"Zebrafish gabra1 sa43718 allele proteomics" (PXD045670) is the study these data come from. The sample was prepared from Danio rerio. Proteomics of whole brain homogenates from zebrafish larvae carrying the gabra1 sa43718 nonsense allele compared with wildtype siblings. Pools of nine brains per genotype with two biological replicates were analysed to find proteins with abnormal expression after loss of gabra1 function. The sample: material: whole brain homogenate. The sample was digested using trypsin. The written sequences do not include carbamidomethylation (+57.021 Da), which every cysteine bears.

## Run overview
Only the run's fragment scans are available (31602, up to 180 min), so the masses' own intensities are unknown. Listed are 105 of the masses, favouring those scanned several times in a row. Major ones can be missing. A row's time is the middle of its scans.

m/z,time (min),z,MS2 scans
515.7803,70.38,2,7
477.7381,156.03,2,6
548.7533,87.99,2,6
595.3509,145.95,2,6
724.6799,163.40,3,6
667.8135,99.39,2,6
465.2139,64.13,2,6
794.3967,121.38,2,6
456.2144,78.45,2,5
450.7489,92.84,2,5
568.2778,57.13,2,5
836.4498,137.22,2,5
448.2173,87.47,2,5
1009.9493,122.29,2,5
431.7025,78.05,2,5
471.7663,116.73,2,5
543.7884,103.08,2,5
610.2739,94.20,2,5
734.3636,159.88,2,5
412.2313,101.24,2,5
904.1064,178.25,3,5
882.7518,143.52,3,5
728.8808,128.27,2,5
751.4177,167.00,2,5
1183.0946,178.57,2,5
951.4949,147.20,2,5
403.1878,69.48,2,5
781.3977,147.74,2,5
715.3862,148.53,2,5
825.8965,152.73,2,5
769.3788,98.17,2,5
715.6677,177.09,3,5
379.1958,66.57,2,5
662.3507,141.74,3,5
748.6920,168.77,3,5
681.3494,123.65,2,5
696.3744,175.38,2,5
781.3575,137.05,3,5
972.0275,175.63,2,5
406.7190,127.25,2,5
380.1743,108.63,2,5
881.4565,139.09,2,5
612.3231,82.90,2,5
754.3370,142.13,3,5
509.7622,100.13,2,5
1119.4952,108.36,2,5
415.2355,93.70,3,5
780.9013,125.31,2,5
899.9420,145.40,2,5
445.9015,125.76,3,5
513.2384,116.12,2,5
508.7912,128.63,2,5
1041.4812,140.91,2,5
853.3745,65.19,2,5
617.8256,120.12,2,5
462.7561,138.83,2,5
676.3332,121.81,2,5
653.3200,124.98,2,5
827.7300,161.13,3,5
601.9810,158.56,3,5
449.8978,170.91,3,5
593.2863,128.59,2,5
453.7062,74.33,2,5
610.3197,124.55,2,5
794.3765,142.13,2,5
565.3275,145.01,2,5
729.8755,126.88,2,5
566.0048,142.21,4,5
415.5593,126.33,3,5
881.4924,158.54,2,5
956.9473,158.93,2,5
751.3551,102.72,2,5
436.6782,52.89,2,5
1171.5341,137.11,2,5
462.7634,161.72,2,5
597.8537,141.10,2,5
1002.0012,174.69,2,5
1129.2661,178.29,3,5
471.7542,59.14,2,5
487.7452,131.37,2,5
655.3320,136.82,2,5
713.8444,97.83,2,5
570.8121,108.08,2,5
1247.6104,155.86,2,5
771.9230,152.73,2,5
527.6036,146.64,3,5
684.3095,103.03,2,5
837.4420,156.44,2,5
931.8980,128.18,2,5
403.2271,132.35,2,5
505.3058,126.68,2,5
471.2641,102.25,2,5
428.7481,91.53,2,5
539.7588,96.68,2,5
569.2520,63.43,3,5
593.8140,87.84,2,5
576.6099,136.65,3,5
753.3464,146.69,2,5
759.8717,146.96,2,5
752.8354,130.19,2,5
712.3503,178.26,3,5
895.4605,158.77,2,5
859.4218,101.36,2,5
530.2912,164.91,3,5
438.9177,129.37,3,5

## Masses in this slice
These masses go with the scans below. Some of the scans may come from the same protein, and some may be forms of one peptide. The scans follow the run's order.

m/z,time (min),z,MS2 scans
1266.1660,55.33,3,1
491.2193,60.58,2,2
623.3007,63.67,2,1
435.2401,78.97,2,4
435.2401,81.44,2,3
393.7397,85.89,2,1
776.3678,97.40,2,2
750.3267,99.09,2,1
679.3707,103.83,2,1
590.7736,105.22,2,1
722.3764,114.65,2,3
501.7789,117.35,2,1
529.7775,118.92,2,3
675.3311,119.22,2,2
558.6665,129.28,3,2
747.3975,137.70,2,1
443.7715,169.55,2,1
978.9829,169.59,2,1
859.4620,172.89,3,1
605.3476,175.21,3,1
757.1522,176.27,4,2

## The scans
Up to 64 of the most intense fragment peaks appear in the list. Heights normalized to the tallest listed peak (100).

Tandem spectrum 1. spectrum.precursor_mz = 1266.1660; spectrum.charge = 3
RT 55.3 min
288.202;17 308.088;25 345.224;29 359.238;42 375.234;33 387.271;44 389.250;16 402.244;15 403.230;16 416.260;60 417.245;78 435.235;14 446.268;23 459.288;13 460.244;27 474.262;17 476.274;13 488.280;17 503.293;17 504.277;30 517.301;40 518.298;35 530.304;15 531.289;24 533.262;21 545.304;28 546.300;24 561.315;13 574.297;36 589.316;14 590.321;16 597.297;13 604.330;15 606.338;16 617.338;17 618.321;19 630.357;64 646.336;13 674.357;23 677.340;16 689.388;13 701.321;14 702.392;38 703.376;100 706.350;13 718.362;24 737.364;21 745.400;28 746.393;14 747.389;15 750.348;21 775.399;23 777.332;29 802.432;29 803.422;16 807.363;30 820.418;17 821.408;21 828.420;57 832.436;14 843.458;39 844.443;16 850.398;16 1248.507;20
Match: GGADCAEWLYGSCVANNGDCGQGM(ox)REGTCNEQTR
Confidence in the match: 0.50
Other contenders: none
Marked peaks:
533.262  y4

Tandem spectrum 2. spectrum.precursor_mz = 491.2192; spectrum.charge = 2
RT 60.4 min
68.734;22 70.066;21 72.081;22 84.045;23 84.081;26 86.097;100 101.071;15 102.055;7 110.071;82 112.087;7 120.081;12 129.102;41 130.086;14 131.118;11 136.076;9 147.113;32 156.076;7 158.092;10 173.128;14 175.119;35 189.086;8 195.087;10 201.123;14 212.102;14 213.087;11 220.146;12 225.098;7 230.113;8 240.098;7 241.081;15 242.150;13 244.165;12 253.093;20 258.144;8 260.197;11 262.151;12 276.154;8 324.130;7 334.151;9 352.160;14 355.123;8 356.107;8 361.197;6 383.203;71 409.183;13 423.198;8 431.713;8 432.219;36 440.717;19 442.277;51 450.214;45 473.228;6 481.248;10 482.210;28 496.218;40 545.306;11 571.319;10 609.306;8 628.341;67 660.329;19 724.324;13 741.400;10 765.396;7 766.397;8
Match: QEDLSM(ox)SR
Confidence in the match: 0.99
Other contenders: none
Marked peaks:
84.045  Imm-E-H2O
86.097  Imm-L/I
101.071  a1
102.055  Imm-E
112.087  Imm-R-NH3
158.092  y1-NH3
175.119  y1
230.113  a2
240.098  b2-H2O
241.081  b2-NH3
262.151  y2
355.123  b3-H2O
356.107  b3-NH3
409.183  y3
432.219  y4-CH4SO
482.210  precursor-H2O²⁺
496.218  y4
545.306  y5-CH4SO
609.306  y5
660.329  y6-CH4SO
724.324  y6
Likely interfering peptide: VDHGEPIGR, 2+, precursor 490.25. Ions: b3 352.160, y4 442.277, y5 571.319, y6 628.341, y7 765.396

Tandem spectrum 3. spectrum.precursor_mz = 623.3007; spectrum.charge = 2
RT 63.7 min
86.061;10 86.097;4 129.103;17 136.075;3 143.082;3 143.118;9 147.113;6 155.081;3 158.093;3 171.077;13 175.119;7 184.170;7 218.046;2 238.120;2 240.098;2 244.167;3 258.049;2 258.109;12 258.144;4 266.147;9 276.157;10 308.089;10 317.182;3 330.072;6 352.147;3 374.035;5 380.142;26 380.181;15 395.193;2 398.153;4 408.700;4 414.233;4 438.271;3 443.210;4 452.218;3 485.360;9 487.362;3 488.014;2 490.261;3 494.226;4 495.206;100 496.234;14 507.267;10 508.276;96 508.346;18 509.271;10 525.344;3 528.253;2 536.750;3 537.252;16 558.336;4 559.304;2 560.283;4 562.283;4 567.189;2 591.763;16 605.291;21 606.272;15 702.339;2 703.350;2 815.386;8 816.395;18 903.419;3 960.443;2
Match: no peptide assigned

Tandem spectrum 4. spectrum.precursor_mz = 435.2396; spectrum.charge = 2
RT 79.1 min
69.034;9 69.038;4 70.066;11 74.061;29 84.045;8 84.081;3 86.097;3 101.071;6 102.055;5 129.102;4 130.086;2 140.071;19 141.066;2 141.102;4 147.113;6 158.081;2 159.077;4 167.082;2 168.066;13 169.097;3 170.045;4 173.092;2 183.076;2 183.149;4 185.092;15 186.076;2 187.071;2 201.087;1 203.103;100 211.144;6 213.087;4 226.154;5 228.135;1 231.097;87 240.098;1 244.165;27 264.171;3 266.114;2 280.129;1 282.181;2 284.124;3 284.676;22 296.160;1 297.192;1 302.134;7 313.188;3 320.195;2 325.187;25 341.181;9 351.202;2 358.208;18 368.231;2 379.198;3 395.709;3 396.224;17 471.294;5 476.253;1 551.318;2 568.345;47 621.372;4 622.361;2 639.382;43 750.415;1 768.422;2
Match: TEPLQGPK
Confidence in the match: 0.40
Other contenders: ETPLQGPK (0.35)
Two adjacent residues could be the other way round.
Marked peaks (top candidate):
70.066  Imm-P
74.061  a1
84.045  Imm-E-H2O
84.081  Imm-K-NH3
86.097  Imm-L/I
101.071  Imm-Q
102.055  Imm-E
129.102  y1-H2O
130.086  y1-NH3
147.113  y1
183.149  internal PL-CO
203.103  a2
211.144  internal PL
213.087  b2-H2O
226.154  y2-H2O
231.097  b2
244.165  y2
320.195  y6²⁺
396.224  internal PLQG
622.361  y6-NH3
639.382  y6
750.415  y7-H2O
768.422  y7

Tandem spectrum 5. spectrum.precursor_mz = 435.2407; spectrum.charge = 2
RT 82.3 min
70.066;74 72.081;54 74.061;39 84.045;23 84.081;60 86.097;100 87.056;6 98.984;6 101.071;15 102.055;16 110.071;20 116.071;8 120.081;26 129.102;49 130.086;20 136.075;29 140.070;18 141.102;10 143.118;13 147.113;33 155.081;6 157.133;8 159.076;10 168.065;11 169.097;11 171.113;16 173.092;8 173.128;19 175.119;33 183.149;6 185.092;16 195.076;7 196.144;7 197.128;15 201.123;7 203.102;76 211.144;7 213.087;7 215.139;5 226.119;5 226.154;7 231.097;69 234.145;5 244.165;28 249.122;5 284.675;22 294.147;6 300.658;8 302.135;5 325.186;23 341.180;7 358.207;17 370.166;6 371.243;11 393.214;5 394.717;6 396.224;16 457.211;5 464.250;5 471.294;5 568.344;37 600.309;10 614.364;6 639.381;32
Match: ETPLQGPK
Confidence in the match: 0.90
Other contenders: none
Marked peaks:
70.066  Imm-P
74.061  Imm-T
84.045  Imm-E-H2O
84.081  Imm-K-NH3
86.097  Imm-L/I
101.071  Imm-Q
102.055  a1
129.102  y1-H2O
130.086  y1-NH3
147.113  y1
203.102  a2
213.087  b2-H2O
226.154  y2-H2O
231.097  b2
244.165  y2
396.224  internal PLQG
639.381  y6

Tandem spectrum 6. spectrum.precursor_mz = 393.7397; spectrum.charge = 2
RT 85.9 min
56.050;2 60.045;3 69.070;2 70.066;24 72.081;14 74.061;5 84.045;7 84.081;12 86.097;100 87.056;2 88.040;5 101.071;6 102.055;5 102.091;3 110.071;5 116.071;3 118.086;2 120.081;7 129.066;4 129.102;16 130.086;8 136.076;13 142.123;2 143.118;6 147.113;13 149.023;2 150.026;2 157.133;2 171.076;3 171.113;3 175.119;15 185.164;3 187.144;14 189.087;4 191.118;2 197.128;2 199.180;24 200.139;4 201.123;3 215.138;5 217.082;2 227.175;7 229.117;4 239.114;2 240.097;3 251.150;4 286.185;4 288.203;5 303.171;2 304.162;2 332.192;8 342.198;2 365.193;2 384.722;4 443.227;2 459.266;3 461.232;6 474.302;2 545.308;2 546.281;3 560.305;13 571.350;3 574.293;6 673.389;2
Match: LLVEGQK
Confidence in the match: 0.60
Other contenders: LIVENAK (0.25)
Another sequence also explains some of the peaks.
Marked peaks (top candidate):
72.081  Imm-V
84.045  Imm-E-H2O
84.081  Imm-K-NH3
86.097  Imm-L/I
101.071  Imm-Q
102.055  Imm-E
129.102  y1-H2O
130.086  y1-NH3
147.113  y1
199.180  a2
201.123  internal VE-CO
227.175  b2
229.117  internal VE
332.192  y3
443.227  y4-H2O
461.232  y4
560.305  y5
673.389  y6

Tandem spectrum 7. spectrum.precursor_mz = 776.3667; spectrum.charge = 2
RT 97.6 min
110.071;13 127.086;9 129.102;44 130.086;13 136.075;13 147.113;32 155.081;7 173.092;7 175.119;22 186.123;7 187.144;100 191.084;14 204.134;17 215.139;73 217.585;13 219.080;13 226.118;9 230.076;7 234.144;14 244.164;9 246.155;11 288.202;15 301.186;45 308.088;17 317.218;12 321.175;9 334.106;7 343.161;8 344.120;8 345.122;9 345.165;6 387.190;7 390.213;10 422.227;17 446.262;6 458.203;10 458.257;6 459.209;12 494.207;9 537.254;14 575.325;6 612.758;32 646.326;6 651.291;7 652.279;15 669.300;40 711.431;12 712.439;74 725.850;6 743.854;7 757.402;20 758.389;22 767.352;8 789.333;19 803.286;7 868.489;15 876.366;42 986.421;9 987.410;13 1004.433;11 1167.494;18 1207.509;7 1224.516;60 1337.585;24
Match: TLIGYQSHDDTSSK
Confidence in the match: 0.99
Other contenders: none
Marked peaks:
110.071  Imm-H
129.102  y1-H2O
130.086  y1-NH3
136.075  Imm-Y
147.113  y1
187.144  a2
215.139  b2
234.144  y2
321.175  y3
422.227  y4
494.207  y9-NH3²⁺
537.254  y5
612.758  y11²⁺
651.291  b12-NH3²⁺
652.279  y6
669.300  y12²⁺
725.850  y13²⁺
767.352  precursor-H2O²⁺
789.333  y7
876.366  y8
986.421  y9-H2O
987.410  y9-NH3
1004.433  y9
1167.494  y10
1207.509  y11-NH3
1224.516  y11
1337.585  y12

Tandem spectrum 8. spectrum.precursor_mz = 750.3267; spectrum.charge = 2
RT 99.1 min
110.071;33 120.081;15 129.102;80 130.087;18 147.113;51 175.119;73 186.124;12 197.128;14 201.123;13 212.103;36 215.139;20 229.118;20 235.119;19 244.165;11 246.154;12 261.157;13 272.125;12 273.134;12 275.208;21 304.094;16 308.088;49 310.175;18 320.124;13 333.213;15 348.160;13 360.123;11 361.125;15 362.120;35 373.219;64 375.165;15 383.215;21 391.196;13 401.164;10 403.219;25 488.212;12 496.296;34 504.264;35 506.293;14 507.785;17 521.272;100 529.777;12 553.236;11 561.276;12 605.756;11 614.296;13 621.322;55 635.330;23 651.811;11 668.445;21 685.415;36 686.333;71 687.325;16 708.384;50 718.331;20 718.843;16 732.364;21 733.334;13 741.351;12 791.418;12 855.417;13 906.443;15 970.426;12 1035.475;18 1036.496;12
Match: GDVEEDM(ox)PDIHAR
Confidence in the match: 0.99
Other contenders: none
Marked peaks:
110.071  Imm-H
175.119  y1
246.154  y2
272.125  b3
383.215  y3
401.164  b4
496.296  y4
605.756  y10-H2O²⁺
708.384  y6
791.418  y7-CH4SO
855.417  y7
906.443  y8-CH4SO
970.426  y8

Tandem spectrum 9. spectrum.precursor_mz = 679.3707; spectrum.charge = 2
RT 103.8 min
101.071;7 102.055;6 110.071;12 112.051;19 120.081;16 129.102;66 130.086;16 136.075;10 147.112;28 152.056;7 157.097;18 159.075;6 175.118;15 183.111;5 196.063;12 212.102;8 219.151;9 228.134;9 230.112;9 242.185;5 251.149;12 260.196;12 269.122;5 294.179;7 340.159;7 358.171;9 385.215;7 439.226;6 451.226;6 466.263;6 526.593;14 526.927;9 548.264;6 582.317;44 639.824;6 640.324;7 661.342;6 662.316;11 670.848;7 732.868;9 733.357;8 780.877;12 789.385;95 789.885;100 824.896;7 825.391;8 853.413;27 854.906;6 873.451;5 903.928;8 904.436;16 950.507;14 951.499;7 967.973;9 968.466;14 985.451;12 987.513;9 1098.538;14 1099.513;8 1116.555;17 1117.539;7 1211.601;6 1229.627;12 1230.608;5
Match: KLENNEQELLK
Confidence in the match: 0.99
Other contenders: none
Marked peaks:
101.071  Imm-Q
102.055  Imm-E
129.102  y1-H2O
130.086  y1-NH3
147.112  y1
242.185  b2
260.196  y2
670.848  precursor-NH3²⁺
873.451  y7
985.451  b8
987.513  y8
1098.538  b9
1099.513  y9-NH3
1116.555  y9
1229.627  y10

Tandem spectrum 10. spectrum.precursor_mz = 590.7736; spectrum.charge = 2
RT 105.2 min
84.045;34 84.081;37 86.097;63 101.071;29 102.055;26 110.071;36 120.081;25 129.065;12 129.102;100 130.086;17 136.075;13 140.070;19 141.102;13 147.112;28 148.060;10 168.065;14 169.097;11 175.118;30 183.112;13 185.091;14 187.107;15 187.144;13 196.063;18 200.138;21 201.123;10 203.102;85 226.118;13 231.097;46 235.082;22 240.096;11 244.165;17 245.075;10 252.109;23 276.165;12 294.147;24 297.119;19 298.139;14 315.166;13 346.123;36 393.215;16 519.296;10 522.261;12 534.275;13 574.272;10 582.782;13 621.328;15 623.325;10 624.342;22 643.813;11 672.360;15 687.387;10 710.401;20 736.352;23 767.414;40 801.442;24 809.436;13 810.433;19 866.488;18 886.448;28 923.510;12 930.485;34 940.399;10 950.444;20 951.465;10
Match: TEDVDVEVM(ox)K
Confidence in the match: 0.99
Other contenders: none
Marked peaks:
84.045  Imm-E-H2O
84.081  Imm-K-NH3
102.055  Imm-E
129.102  y1-H2O
130.086  y1-NH3
147.112  y1
203.102  a2
231.097  b2
294.147  y2
346.123  b3
393.215  y3
522.261  y4
621.328  y5
736.352  y6
886.448  y8-CH4SO
950.444  y8

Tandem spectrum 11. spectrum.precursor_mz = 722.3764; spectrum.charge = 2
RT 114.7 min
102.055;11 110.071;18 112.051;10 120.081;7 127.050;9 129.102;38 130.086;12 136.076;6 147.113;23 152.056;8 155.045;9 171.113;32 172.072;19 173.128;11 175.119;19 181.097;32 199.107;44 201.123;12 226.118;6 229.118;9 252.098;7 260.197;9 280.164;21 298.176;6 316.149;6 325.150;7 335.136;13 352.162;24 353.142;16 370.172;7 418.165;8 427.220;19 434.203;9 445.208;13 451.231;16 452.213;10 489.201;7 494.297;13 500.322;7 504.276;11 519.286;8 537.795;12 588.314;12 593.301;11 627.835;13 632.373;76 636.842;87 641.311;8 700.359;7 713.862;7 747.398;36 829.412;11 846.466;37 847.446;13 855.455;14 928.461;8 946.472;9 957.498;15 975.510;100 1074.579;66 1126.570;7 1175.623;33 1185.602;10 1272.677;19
Match: GNPTVEVDLRTDK
Confidence in the match: 0.99
Other contenders: none
Marked peaks:
102.055  Imm-E
129.102  y1-H2O
130.086  y1-NH3
147.113  y1
155.045  b2-NH3
171.113  internal PT-CO
172.072  b2
173.128  internal TV-CO
181.097  internal PT-H2O
199.107  internal PT
201.123  internal TV
229.118  internal VE
252.098  b3-NH3
280.164  internal PTV-H2O
298.176  internal PTV
352.162  b4-H2O
353.142  b4-NH3
370.172  b4
427.220  internal PTVE
451.231  b5-H2O
452.213  b5-NH3
519.286  y4
537.795  y9²⁺
588.314  y10²⁺
627.835  y11-H2O²⁺
632.373  y5
636.842  y11²⁺
641.311  internal PTVEVD
713.862  precursor-NH3²⁺
747.398  y6
846.466  y7
957.498  y8-H2O
975.510  y8
1074.579  y9
1175.623  y10
1272.677  y11

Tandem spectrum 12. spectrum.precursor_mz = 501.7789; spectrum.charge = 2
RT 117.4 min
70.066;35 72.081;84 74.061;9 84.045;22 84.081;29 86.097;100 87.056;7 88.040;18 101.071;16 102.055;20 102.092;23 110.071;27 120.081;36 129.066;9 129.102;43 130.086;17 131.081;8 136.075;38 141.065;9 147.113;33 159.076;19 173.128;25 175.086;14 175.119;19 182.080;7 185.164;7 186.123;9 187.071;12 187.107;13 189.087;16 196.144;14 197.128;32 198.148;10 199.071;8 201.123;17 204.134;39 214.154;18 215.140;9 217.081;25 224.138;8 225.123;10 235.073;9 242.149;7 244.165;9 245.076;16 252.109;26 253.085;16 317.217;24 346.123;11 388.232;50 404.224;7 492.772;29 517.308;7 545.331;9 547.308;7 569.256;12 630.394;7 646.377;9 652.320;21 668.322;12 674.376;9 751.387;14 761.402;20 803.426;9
Match: QLSEEVLGK
Confidence in the match: 0.99
Other contenders: none
Marked peaks:
72.081  Imm-V
84.045  Imm-E-H2O
84.081  Imm-K-NH3
86.097  Imm-L/I
101.071  a1
102.055  Imm-E
129.102  y1-H2O
130.086  y1-NH3
147.113  y1
186.123  y2-H2O
187.107  y2-NH3
204.134  y2
214.154  a2
224.138  b2-H2O
225.123  b2-NH3
242.149  b2
317.217  y3
346.123  internal SEE
492.772  precursor-H2O²⁺
545.331  y5
569.256  b5-H2O
668.322  b6-H2O
674.376  y6
761.402  y7

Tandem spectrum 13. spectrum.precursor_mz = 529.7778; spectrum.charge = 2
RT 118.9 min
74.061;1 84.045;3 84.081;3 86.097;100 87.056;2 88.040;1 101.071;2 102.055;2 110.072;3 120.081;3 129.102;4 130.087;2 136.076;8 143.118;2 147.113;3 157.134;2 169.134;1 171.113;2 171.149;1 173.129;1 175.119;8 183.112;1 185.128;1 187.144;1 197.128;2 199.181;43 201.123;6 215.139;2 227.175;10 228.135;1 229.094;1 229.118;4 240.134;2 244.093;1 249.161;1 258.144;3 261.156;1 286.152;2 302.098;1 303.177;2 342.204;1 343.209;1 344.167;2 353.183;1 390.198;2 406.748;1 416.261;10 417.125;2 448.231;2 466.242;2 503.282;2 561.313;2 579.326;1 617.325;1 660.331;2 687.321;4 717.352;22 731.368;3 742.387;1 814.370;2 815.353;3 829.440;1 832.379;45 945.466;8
Match: LLDGEDIQR
Confidence in the match: 0.99
Other contenders: none
Marked peaks:
84.045  Imm-E-H2O
86.097  Imm-L/I
88.040  Imm-D
101.071  Imm-Q
102.055  Imm-E
175.119  y1
199.181  a2
201.123  internal LD-CO
227.175  b2
229.118  internal LD
286.152  y2-NH3
302.098  internal DGE
303.177  y2
342.204  b3
416.261  y3
417.125  internal DGED
660.331  y5
717.352  y6
814.370  y7-H2O
815.353  y7-NH3
832.379  y7
945.466  y8

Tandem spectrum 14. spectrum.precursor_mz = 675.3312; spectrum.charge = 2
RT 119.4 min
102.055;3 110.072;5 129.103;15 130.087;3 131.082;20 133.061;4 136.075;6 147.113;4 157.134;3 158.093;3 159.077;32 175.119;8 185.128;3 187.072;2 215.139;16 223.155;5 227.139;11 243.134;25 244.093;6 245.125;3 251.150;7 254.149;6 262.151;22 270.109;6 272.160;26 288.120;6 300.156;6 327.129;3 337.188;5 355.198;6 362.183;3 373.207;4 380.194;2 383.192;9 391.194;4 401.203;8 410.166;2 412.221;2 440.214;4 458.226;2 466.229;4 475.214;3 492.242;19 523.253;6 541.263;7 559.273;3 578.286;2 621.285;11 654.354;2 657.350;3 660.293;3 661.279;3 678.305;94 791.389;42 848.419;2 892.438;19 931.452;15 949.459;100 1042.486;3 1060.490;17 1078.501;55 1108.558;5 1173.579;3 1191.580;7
Match: SALEGTLGETESR
Confidence in the match: 0.99
Other contenders: none
Marked peaks:
102.055  Imm-E
131.082  a2
157.134  internal AL-CO
158.093  y1-NH3
159.077  b2
175.119  y1
185.128  internal AL
187.072  internal EG
215.139  internal TL
243.134  internal LE
245.125  y2-NH3
254.149  b3-H2O
262.151  y2
270.109  internal EGT-H2O
272.160  b3
288.120  internal EGT
300.156  internal LEG
373.207  a4
383.192  b4-H2O
391.194  y3
401.203  b4
440.214  b5-H2O
458.226  b5
466.229  y9-H2O²⁺
475.214  y4-NH3
492.242  y4
541.263  b6-H2O
559.273  b6
621.285  y5
660.293  y6-H2O
661.279  y6-NH3
678.305  y6
791.389  y7
892.438  y8
931.452  y9-H2O
949.459  y9
1060.490  y10-H2O
1078.501  y10
1173.579  y11-H2O
1191.580  y11

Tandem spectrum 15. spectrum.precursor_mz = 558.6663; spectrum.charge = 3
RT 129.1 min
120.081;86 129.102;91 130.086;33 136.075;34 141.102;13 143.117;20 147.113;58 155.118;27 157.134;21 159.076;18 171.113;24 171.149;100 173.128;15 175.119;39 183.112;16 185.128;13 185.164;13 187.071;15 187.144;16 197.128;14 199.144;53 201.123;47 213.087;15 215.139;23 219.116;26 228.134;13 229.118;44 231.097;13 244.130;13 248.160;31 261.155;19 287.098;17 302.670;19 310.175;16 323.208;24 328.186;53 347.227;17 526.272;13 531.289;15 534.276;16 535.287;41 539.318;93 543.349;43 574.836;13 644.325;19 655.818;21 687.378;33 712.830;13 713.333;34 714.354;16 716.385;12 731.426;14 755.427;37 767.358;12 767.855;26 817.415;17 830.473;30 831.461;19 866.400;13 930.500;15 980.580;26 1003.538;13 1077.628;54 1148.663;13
Match: VVEVVAPPKPDPVVTK
Confidence in the match: 0.99
Other contenders: none
Marked peaks:
129.102  y1-H2O
130.086  y1-NH3
147.113  y1
171.149  a2
199.144  b2
215.139  y4-NH3²⁺
248.160  y2
310.175  b3-H2O
323.208  internal PPK
328.186  b3
347.227  y3
535.287  internal PPKPD
539.318  y10²⁺
543.349  y5
574.836  y11²⁺
755.427  y7
980.580  y9
1077.628  y10
1148.663  y11

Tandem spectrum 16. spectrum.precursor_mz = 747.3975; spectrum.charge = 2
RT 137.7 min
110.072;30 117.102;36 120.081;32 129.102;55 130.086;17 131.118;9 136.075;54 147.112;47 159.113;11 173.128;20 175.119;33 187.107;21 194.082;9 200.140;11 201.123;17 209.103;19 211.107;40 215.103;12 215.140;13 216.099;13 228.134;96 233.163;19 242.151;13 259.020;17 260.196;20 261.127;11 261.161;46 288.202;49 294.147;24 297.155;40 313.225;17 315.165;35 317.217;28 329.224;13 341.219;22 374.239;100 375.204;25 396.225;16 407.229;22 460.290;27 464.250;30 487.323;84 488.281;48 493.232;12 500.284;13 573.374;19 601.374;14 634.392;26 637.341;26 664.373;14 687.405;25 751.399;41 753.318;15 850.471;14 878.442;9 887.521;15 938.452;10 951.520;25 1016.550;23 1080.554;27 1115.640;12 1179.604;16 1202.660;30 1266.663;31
Match: VQSVETVSSLGIM(ox)K
Confidence in the match: 0.99
Other contenders: none
Marked peaks:
129.102  y1-H2O
130.086  y1-NH3
147.112  y1
200.140  a2
211.107  b2-NH3
228.134  b2
294.147  y2
297.155  b3-H2O
315.165  b3
396.225  b4-H2O
407.229  y3
464.250  y4
664.373  y6
687.405  y7-CH4SO
751.399  y7
850.471  y8
887.521  y9-CH4SO
951.520  y9
1080.554  y10
1202.660  y12-CH4SO
1266.663  y12

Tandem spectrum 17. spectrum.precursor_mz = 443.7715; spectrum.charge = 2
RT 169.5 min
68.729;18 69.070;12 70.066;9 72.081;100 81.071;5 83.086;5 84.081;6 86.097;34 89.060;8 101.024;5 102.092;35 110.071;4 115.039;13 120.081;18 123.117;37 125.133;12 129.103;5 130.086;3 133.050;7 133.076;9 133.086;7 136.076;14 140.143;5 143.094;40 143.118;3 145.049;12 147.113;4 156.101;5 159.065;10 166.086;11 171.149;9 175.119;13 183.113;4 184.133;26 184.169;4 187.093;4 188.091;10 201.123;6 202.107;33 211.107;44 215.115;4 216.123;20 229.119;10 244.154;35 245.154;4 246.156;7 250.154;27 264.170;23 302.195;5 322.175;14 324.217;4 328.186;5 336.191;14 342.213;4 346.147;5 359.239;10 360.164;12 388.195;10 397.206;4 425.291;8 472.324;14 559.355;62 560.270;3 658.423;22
Match: (ac)-SVVSIIAR
Confidence in the match: 0.99
Other contenders: none
Marked peaks:
72.081  Imm-V
86.097  Imm-L/I
175.119  y1
201.123  a2
211.107  b2-H2O
229.119  b2
246.156  y2
328.186  b3
342.213  y3-NH3
359.239  y3
397.206  b4-H2O
472.324  y4
559.355  y5
658.423  y6

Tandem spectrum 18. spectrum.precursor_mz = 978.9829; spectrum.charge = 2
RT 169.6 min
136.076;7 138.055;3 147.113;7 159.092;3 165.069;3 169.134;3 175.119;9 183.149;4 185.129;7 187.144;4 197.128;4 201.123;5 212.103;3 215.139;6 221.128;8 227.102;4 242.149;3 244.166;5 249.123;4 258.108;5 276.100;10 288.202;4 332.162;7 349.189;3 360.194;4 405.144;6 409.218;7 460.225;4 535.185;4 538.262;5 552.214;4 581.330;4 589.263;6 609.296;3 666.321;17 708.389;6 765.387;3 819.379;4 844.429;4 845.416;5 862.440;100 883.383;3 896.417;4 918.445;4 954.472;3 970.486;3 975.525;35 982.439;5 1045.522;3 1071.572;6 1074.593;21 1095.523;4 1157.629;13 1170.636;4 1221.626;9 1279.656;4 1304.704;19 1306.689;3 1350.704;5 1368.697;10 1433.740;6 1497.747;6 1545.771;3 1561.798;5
Match: LAM(ox)QEFM(ox)VLPVGAESFR
Confidence in the match: 0.99
Other contenders: none
Marked peaks:
169.134  internal PV-CO
175.119  y1
185.129  b2
197.128  internal PV
258.108  internal QE
276.100  internal M(ox)Q
332.162  b3
360.194  internal M(ox)VL
405.144  internal M(ox)QE
409.218  y3
460.225  b4
538.262  y4
552.214  internal M(ox)QEF
589.263  b5
609.296  y5
666.321  y6
765.387  y7
844.429  y8-H2O
845.416  y8-NH3
862.440  y8
975.525  y9
982.439  b8
1074.593  y10
1095.523  b9
1157.629  y11-CH4SO
1221.626  y11
1304.704  y12-CH4SO
1350.704  y12-H2O
1368.697  y12
1433.740  y13-CH4SO
1497.747  y13
1561.798  y14-CH4SO

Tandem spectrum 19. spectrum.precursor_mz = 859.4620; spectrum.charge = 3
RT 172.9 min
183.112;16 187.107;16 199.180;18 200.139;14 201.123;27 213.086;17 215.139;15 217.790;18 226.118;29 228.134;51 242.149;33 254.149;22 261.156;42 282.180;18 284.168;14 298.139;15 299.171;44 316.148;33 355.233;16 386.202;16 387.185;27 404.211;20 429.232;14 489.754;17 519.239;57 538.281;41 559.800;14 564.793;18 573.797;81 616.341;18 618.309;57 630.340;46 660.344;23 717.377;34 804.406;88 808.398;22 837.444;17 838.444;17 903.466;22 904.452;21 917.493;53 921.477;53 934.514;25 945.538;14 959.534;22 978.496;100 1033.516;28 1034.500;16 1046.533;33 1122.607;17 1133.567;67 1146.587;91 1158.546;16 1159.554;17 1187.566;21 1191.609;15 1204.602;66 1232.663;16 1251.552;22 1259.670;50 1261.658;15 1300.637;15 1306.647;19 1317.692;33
Match: AVGHINDTLGPAIIASEISVVDQEK
Confidence in the match: 0.90
Other contenders: none
Marked peaks:
183.112  internal IS-H2O
187.107  internal SV
200.139  a3
201.123  internal IS
215.139  internal TL
226.118  internal GPA
228.134  b3
282.180  internal PAI
386.202  y3-H2O
387.185  y3-NH3
404.211  y3
429.232  internal EISV
489.754  b10²⁺
519.239  y4
538.281  b11²⁺
564.793  b12-H2O²⁺
573.797  b12²⁺
618.309  y5
630.340  b13²⁺
717.377  y6
804.406  y7
808.398  b8
903.466  b9-H2O
904.452  b9-NH3
917.493  y8
921.477  b9
978.496  b10
1046.533  y9
1133.567  y10
1146.587  b12
1187.566  y11-NH3
1204.602  y11
1259.670  b13
1317.692  y12
Likely interfering peptide: LNALDEQWQFLVNK, 2+, precursor 859.45. Ions: y2 261.156, b3 299.171, y7 934.514, y9 1191.609, y10 1306.647

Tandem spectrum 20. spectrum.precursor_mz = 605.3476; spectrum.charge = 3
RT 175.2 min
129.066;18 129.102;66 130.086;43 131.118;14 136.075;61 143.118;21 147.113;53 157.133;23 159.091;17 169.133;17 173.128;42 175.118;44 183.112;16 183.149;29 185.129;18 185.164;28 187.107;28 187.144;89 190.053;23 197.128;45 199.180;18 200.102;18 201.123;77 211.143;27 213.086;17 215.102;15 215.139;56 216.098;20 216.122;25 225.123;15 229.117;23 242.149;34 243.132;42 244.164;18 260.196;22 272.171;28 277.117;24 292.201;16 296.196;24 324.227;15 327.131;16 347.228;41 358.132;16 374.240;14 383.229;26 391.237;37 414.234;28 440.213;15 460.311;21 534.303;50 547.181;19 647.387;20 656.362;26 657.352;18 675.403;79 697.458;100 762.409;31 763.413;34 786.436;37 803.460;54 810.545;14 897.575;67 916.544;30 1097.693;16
Match: TLQALEIELQSQLSLK
Confidence in the match: 0.99
Other contenders: none
Marked peaks:
129.102  y1-H2O
130.086  y1-NH3
147.113  y1
187.144  a2
197.128  b2-H2O
215.139  b2
260.196  y2
347.228  y3
414.234  b4
460.311  y4
656.362  b6
675.403  y6
786.436  y7-NH3
803.460  y7
916.544  y8
Likely interfering peptide: ISISLPLLLGGK, 2+, precursor 605.89. Ions: b2 201.123, y4 374.240, y7 697.458, y8 810.545, y9 897.575, y11 1097.693

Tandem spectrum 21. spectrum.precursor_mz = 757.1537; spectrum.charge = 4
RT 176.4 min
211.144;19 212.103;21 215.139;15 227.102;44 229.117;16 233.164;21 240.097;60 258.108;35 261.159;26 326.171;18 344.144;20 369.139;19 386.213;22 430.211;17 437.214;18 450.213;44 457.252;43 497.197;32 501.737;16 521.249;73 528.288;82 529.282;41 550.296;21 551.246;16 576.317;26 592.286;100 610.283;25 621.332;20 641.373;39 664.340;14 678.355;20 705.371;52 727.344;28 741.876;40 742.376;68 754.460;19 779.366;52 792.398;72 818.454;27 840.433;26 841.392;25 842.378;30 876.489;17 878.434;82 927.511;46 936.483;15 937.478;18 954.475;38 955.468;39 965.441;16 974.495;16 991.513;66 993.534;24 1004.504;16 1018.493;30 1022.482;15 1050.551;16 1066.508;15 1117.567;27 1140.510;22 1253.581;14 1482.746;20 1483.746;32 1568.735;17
Match: HIADLAGNTELVLPVPAFNVINGGSHAGNK
Confidence in the match: 0.90
Other contenders: none
Marked peaks:
261.159  y2
430.211  internal PAFN
437.214  b4
550.296  b5
621.332  b6
678.355  b7
727.344  y8
741.876  y15²⁺
742.376  y15²⁺ M+1
792.398  b8
841.392  y9
954.475  y10
993.534  y20-H2O²⁺
1022.482  b10
1117.567  b11-H2O
1482.746  y15
1483.746  y15 M+1

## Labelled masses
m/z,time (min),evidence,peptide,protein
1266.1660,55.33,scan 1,GGADCAEWLYGSCVANNGDCGQGM(ox)REGTCNEQTR (uncertain),"mdka, if the peptide is right"
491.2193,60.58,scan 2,QEDLSM(ox)SR,krt97 (or a close relative)
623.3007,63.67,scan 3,not assigned,-
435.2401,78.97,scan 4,TEPLQGPK (only a guess),-
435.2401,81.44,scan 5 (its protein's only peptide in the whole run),ETPLQGPK,ftr86 (rests on one peptide)
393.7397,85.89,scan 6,LLVEGQK (uncertain),"fga, if the peptide is right"
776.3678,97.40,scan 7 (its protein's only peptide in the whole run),TLIGYQSHDDTSSK,eif4e1c (rests on one peptide)
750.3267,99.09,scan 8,GDVEEDM(ox)PDIHAR,fga
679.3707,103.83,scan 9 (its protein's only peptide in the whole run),KLENNEQELLK,cavin1a (rests on one peptide)
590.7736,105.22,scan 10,TEDVDVEVM(ox)K,krt97 (or a close relative)
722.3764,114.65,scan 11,GNPTVEVDLRTDK,eno2
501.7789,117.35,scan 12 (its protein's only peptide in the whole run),QLSEEVLGK,dlgap4b (rests on one peptide)
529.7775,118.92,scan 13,LLDGEDIQR,krt97 (or a close relative)
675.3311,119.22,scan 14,SALEGTLGETESR,krt97 (or a close relative)
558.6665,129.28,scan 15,VVEVVAPPKPDPVVTK,krt97 (or a close relative)
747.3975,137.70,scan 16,VQSVETVSSLGIM(ox)K,fga
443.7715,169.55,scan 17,(ac)-SVVSIIAR,eno2
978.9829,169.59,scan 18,LAM(ox)QEFM(ox)VLPVGAESFR,eno2
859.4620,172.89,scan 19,AVGHINDTLGPAIIASEISVVDQEK,eno2
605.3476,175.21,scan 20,TLQALEIELQSQLSLK,krt97 (or a close relative)
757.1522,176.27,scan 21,HIADLAGNTELVLPVPAFNVINGGSHAGNK,eno2

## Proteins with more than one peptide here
- Scans 2, 10, 13, 14, 15 and 20: 6 peptides of Keratin 97 (krt97, Q6DHU3). These scans cover residues 285-292, 301-329, 382-390, 395-410 and 428-437 of its 438 residues.
- Scans 8 and 16: 2 peptides of Fibrinogen alpha chain (fga, B8A5L6). These scans cover residues 208-221 and 425-437 of its 684 residues. Scan 6 may belong here too.
- Scans 11, 17, 18, 19 and 21: 5 peptides of phosphopyruvate hydratase (eno2, Q6GQM9). These scans cover residues 2-9, 16-28, 65-89 and 133-179 of its 434 residues.